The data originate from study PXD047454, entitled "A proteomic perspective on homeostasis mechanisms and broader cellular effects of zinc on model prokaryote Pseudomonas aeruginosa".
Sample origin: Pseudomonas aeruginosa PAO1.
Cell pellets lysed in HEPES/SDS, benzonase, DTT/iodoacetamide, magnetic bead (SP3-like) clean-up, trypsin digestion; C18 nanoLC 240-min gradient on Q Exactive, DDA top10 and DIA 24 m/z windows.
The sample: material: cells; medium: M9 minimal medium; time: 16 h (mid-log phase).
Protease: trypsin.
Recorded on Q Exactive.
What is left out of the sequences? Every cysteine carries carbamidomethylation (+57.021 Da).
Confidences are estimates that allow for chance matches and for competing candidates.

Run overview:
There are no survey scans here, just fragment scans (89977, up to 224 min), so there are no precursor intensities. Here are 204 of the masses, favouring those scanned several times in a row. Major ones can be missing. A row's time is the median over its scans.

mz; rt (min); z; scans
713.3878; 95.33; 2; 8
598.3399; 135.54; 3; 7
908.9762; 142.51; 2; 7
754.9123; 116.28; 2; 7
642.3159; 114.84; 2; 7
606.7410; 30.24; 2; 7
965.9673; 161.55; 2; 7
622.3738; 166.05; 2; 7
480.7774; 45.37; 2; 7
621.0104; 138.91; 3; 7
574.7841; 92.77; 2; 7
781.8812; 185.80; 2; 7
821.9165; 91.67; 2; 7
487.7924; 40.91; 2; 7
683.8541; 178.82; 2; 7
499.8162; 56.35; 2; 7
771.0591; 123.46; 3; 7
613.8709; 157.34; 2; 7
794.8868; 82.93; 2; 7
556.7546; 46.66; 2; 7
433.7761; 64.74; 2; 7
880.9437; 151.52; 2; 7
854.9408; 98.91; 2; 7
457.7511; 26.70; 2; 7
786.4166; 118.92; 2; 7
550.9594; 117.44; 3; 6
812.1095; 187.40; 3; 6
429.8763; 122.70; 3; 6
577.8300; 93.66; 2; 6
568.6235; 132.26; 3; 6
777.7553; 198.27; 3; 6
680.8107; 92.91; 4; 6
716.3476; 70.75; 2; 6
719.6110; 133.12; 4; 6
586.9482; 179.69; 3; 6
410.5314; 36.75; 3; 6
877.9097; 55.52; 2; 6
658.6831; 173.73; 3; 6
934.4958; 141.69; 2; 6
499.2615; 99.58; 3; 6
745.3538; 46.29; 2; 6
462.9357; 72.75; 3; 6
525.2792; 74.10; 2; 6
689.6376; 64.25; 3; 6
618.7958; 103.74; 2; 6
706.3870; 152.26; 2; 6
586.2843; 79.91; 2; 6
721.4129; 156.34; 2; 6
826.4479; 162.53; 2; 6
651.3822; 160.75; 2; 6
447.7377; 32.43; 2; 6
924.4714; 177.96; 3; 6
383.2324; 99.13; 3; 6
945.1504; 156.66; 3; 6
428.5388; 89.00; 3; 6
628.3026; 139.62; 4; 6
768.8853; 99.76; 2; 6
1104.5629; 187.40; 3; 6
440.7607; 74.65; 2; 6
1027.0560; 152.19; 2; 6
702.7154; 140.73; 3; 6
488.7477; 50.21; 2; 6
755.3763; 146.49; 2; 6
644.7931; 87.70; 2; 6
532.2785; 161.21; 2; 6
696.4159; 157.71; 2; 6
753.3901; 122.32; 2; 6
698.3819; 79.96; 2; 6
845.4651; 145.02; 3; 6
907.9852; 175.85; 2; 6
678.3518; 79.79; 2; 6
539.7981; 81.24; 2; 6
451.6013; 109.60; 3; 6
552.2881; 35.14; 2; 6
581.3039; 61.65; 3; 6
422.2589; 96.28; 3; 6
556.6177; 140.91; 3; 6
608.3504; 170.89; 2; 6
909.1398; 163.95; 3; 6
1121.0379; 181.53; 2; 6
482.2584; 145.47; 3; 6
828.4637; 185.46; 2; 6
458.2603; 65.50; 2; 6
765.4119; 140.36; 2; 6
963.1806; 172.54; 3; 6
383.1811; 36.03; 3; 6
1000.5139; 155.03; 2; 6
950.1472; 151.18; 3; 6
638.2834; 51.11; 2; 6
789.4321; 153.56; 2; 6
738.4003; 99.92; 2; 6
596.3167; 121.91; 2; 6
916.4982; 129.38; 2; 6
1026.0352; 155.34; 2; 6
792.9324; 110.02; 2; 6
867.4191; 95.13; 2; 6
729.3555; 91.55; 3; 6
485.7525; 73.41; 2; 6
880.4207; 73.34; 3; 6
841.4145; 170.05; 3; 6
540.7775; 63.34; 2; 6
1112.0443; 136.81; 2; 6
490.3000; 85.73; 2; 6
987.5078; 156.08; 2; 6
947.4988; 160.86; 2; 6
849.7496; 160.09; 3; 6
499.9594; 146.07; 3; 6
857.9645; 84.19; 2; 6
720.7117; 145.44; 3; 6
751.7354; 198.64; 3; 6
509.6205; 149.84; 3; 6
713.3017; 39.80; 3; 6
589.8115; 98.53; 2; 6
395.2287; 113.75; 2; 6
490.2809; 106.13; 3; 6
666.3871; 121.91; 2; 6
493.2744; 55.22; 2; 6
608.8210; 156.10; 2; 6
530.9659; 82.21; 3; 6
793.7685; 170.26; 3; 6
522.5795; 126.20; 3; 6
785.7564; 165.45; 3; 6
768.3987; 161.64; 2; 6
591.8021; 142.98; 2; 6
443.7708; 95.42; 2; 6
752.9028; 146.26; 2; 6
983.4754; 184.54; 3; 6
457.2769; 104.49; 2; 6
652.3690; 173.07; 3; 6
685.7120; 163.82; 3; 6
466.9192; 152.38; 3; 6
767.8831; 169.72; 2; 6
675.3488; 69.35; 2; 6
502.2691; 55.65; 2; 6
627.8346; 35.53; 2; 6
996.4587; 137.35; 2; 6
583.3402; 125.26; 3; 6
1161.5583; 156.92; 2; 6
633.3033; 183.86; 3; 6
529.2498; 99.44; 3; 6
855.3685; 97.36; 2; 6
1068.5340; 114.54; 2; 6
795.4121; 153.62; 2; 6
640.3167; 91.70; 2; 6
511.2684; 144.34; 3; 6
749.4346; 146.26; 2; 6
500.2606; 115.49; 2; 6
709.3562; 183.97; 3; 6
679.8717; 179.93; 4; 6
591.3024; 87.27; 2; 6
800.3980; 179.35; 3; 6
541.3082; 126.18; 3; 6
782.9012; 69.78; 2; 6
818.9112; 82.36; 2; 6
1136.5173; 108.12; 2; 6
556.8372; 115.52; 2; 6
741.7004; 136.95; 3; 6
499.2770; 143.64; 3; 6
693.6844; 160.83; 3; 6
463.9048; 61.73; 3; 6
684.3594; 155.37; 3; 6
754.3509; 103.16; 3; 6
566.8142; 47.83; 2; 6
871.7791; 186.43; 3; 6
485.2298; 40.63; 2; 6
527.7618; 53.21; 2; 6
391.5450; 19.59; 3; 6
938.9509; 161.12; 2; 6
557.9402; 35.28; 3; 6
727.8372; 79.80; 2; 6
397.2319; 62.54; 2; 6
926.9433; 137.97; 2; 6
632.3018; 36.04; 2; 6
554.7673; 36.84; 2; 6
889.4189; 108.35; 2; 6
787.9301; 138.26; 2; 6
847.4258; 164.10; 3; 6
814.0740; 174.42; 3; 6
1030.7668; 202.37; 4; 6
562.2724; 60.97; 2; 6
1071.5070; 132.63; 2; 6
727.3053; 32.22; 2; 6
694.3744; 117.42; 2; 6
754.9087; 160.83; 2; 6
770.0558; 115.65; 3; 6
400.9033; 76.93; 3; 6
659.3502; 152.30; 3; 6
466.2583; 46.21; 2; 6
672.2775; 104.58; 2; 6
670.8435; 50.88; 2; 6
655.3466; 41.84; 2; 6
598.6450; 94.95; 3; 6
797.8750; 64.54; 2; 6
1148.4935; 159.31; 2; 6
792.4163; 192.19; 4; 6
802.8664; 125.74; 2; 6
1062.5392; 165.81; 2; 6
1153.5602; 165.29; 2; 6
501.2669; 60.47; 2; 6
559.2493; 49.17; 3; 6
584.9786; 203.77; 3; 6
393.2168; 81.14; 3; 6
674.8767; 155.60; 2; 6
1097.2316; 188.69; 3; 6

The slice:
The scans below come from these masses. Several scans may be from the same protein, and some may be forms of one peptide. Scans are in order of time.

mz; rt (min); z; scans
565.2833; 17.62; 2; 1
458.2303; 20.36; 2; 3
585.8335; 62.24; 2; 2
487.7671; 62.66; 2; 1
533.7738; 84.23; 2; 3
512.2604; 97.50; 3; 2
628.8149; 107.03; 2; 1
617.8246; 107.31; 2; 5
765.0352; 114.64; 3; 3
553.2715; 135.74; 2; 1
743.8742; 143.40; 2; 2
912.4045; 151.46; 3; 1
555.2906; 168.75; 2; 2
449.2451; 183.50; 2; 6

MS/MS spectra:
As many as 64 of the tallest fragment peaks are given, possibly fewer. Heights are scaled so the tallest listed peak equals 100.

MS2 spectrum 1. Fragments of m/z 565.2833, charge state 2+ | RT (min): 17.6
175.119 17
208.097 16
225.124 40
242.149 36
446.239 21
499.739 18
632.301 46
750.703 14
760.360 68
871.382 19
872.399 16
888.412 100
Assignment: LQQGAGEAAER [confident, 99%]
From: Methyl-accepting chemotaxis protein McpK (mcpK, Q9HUB1)
Peak identities: y1 = 175.12 | y4 = 446.24 | y6 = 632.30 | y8 = 760.36 | y9 = 888.41 | b2 = 242.15 | y9-NH3 = 871.38 | y10-H2O++ = 499.74 | b2-NH3 = 225.12

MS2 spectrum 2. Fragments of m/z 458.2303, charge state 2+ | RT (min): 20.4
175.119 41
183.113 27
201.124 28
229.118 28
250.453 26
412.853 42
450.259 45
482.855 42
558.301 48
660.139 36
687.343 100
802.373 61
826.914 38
Assignment: IDENATPR [confident, 99%]
From: tRNA-cytidine(32) 2-sulfurtransferase (ttcA, Q9I4E6)
Peak identities: y1 = 175.12 | y5 = 558.30 | y6 = 687.34 | y7 = 802.37 | b2 = 229.12 | a2 = 201.12

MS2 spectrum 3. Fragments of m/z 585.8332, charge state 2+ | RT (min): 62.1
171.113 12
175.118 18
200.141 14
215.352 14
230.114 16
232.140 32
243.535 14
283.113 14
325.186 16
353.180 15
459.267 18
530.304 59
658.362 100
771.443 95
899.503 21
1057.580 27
Assignment: LGTQLQAQVGR [confident, 99%]
From: Methyl-accepting chemotaxis protein McpK (mcpK, Q9HUB1)
Peak identities: y1 = 175.12 | y2 = 232.14 | y4 = 459.27 | y5 = 530.30 | y6 = 658.36 | y7 = 771.44 | y8 = 899.50 | y10 = 1057.58 | b2 = 171.11 | internal TQ = 230.11

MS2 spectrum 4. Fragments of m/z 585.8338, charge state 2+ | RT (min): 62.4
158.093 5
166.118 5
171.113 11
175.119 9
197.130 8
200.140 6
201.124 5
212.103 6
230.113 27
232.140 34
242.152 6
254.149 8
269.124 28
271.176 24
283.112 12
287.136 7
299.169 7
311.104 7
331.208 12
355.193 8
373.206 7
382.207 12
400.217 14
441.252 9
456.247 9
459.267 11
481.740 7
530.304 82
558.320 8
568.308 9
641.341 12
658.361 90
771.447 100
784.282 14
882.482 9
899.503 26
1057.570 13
The same precursor as scan 3 and at about the same time. Recurring here: that scan's y1, y2, y4, y5, y6, y7, y8 and y10.
Assignment: LGTQLQAQVGR [confident, 99%]
From: Methyl-accepting chemotaxis protein McpK (mcpK, Q9HUB1)
Peak identities: y1 = 175.12 | y2 = 232.14 | y3 = 331.21 | y4 = 459.27 | y5 = 530.30 | y6 = 658.36 | y7 = 771.45 | y8 = 899.50 | y10 = 1057.57 | b2 = 171.11 | b4 = 400.22 | y1-NH3 = 158.09 | y6-NH3 = 641.34 | y8-NH3 = 882.48 | b3-H2O = 254.15 | b4-H2O = 382.21 | internal TQ-H2O = 212.10 | internal TQ = 230.11 | internal QL = 242.15 | internal GTQ-H2O = 269.12 | internal GTQ = 287.14 | internal AQV = 299.17

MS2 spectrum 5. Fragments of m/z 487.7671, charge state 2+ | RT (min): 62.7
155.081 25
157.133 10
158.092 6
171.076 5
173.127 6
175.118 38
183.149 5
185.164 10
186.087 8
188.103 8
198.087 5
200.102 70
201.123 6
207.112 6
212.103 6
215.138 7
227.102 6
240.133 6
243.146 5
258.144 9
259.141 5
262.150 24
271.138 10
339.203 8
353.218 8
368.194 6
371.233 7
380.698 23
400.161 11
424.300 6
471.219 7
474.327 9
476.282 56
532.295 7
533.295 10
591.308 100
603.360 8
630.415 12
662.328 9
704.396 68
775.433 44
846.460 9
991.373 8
Assignment: AGAALDSITR [confident, 99%]
From: Methyl-accepting chemotaxis protein McpK (mcpK, Q9HUB1)
Peak identities: y1 = 175.12 | y4 = 476.28 | y5 = 591.31 | y6 = 704.40 | y7 = 775.43 | y8 = 846.46 | b3 = 200.10 | b4 = 271.14 | y1-NH3 = 158.09 | y2-NH3 = 259.14 | y3-H2O = 371.23 | a4 = 243.15 | internal SI-CO = 173.13 | internal SI = 201.12 | internal IT = 215.14

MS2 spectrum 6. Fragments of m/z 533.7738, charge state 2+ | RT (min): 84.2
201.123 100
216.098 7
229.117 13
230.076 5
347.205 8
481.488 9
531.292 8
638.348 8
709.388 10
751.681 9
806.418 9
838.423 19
Assignment: DIEAYSQLK [fairly confident, 90%]
From: tRNA-cytidine(32) 2-sulfurtransferase (ttcA, Q9I4E6)
Peak identities: y5 = 638.35 | y6 = 709.39 | y7 = 838.42 | b2 = 229.12 | a2 = 201.12 | internal SQ = 216.10

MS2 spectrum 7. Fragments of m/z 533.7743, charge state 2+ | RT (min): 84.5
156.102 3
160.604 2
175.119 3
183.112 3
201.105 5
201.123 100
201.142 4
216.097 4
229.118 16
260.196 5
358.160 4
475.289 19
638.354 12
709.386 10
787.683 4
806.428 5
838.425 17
The same precursor as scan 6 and at about the same time. Recurring here: that scan's b2, y5, y6 and y7.
Assignment: DIEAYSQLK [confident, 99%]
From: tRNA-cytidine(32) 2-sulfurtransferase (ttcA, Q9I4E6)
Peak identities: y2 = 260.20 | y4 = 475.29 | y5 = 638.35 | y6 = 709.39 | y7 = 838.43 | b2 = 229.12 | b3 = 358.16 | a2 = 201.12 | internal SQ = 216.10

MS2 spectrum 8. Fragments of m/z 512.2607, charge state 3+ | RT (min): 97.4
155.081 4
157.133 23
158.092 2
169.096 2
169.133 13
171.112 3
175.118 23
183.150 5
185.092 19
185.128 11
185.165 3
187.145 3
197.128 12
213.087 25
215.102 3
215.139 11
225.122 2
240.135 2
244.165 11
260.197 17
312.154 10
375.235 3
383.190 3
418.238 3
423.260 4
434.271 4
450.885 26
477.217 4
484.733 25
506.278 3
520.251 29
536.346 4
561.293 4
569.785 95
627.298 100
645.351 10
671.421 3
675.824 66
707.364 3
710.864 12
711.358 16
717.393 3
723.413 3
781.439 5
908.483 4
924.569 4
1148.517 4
Assignment: no peptide assigned

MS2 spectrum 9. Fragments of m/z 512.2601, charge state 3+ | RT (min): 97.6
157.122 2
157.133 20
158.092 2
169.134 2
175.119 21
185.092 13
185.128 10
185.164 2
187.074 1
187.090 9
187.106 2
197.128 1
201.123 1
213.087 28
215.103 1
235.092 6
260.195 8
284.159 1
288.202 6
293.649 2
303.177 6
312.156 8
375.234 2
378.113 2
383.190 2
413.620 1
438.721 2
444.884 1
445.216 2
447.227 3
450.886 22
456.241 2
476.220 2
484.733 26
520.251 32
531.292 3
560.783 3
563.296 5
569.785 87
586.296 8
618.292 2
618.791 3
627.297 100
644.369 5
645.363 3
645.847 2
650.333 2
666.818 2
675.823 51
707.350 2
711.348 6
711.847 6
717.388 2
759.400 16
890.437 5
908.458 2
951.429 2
Assignment: unidentified

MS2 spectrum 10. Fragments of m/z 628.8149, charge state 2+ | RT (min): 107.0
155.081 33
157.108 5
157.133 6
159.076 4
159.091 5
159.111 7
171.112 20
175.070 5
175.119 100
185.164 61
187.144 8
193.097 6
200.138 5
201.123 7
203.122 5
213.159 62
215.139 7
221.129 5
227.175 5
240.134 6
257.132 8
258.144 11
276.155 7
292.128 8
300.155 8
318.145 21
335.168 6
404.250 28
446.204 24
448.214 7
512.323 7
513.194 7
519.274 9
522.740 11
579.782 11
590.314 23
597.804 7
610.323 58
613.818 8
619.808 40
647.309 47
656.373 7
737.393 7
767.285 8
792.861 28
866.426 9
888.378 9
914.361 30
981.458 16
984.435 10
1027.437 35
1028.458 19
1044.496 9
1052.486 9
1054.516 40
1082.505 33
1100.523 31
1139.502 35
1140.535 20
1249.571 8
Assignment: unassigned

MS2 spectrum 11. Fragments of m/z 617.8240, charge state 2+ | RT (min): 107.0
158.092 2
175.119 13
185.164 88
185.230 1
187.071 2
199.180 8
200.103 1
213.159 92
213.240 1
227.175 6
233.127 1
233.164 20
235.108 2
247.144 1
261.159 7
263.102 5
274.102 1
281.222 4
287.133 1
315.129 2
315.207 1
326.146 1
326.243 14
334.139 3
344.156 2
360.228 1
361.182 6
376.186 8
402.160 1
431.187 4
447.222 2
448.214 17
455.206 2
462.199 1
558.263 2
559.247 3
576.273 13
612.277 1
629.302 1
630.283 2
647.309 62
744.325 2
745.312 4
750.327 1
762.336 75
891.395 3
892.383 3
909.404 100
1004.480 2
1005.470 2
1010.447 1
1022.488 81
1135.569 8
Assignment: VLLFDAQSGER [confident, 99%]
From: Probable ATP-binding component of ABC transporter (PA3187, Q9HZ51)
Peak identities: y1 = 175.12 | y3 = 361.18 | y4 = 448.21 | y5 = 576.27 | y6 = 647.31 | y7 = 762.34 | y8 = 909.40 | y8++ = 455.21 | y9 = 1022.49 | y10 = 1135.57 | b2 = 213.16 | b3 = 326.24 | y1-NH3 = 158.09 | y2-NH3 = 287.13 | y3-NH3 = 344.16 | y4-NH3 = 431.19 | y5-H2O = 558.26 | y5-NH3 = 559.25 | y6-H2O = 629.30 | y6-NH3 = 630.28 | y7-H2O = 744.33 | y7-NH3 = 745.31 | y8-H2O = 891.40 | y8-NH3 = 892.38 | y9-H2O = 1004.48 | y9-NH3 = 1005.47 | a2 = 185.16 | internal DA = 187.07 | internal LL-CO = 199.18 | internal AQ = 200.10 | internal LL = 227.18 | internal LF-CO = 233.16 | internal FD-CO = 235.11 | internal LF = 261.16 | internal FD = 263.10 | internal SGE = 274.10 | internal DAQ = 315.13 | internal FDA = 334.14 | internal LFD = 376.19 | internal DAQS = 402.16 | internal LFDA = 447.22 | internal FDAQ = 462.20

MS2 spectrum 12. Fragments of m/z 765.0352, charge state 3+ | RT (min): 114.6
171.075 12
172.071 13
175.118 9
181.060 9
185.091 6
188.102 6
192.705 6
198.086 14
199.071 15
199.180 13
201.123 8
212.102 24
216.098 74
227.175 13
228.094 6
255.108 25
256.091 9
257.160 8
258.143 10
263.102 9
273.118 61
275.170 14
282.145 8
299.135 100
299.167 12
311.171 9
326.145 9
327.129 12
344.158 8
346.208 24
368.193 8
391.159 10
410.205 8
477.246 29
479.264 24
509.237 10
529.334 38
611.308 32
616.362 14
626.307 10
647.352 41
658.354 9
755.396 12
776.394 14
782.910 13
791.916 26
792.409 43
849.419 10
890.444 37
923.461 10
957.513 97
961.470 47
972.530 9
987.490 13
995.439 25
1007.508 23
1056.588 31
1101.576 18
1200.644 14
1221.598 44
Assignment: not identified

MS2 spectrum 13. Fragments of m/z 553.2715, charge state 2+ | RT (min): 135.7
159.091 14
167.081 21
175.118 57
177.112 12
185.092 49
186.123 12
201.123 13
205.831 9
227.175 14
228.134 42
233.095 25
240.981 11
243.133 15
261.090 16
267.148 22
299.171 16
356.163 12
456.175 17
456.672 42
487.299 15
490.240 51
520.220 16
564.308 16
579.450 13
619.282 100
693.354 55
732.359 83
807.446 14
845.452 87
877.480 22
Assignment: EMLLEWER [confident, 99%]
From: tRNA-cytidine(32) 2-sulfurtransferase (ttcA, Q9I4E6)
Peak identities: y1 = 175.12 | y3 = 490.24 | y4 = 619.28 | y5 = 732.36 | y6 = 845.45 | b2 = 261.09 | b3-H2O = 356.16 | a2 = 233.10 | internal LL = 227.18 | internal LE = 243.13 | imm W = 159.09

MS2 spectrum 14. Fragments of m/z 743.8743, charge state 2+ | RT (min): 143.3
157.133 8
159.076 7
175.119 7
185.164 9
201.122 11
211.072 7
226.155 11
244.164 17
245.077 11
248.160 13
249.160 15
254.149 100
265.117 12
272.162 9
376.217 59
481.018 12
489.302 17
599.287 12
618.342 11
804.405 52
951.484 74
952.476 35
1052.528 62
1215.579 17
Assignment: GTLYTFADEIGATK [confident, 99%]
From: tRNA-cytidine(32) 2-sulfurtransferase (ttcA, Q9I4E6)
Peak identities: y2 = 248.16 | y4 = 376.22 | y5 = 489.30 | y6 = 618.34 | y8 = 804.41 | y9 = 951.48 | y10 = 1052.53 | y11 = 1215.58 | b2 = 159.08 | b3 = 272.16 | y11-H2O++ = 599.29 | b3-H2O = 254.15 | a3 = 244.16 | internal DE = 245.08 | internal YT = 265.12

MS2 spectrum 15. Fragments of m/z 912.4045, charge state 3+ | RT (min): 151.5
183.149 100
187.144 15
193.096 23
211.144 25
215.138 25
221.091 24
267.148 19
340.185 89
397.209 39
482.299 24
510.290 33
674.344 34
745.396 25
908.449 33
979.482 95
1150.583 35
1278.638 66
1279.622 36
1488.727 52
Assignment: unknown

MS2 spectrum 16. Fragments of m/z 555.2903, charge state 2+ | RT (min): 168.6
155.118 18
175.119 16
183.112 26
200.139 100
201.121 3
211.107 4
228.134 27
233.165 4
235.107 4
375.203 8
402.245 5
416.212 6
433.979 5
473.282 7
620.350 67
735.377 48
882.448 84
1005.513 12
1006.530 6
Assignment: NLFDFANLR [confident, 99%]
From: tRNA-cytidine(32) 2-sulfurtransferase (ttcA, Q9I4E6)
Peak identities: y1 = 175.12 | y3 = 402.25 | y4 = 473.28 | y5 = 620.35 | y6 = 735.38 | y7 = 882.45 | b2 = 228.13 | b3 = 375.20 | b2-NH3 = 211.11 | a2 = 200.14

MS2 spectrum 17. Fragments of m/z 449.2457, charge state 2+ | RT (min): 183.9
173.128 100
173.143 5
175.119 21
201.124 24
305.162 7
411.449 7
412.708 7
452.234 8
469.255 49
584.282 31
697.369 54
Assignment: SLLDFFR [confident, 99%]
From: Cell division topological specificity factor (minE, Q9HYZ5)
Peak identities: y1 = 175.12 | y3 = 469.26 | y4 = 584.28 | y5 = 697.37 | b2 = 201.12 | y2-NH3 = 305.16 | y3-NH3 = 452.23 | a2 = 173.13

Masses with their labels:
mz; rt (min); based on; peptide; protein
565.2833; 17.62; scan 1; LQQGAGEAAER; mcpK
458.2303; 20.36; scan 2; IDENATPR; ttcA
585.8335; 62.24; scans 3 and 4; LGTQLQAQVGR; mcpK
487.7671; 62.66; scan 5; AGAALDSITR; mcpK
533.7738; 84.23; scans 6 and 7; DIEAYSQLK; ttcA
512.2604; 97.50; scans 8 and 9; no label; -
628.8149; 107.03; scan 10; no label; -
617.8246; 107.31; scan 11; VLLFDAQSGER; Probable ATP-binding component of ABC transporter (Q9HZ51)
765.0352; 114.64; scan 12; no label; -
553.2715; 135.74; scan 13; EMLLEWER; ttcA
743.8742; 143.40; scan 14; GTLYTFADEIGATK; ttcA
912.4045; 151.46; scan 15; no label; -
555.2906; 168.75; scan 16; NLFDFANLR; ttcA
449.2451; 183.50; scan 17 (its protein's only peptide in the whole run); SLLDFFR; minE (rests on one peptide)

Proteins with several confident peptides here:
- Scans 1, 3, 4 and 5: 3 peptides of Methyl-accepting chemotaxis protein McpK (mcpK, Q9HUB1). These scans cover residues 540-550, 568-577 and 634-644 of its 647 residues.
- Scans 2, 6, 7, 13, 14 and 16: 5 peptides of tRNA-cytidine(32) 2-sulfurtransferase (ttcA, Q9I4E6). These scans cover residues 124-137, 188-196, 219-226 and 251-267 of its 274 residues.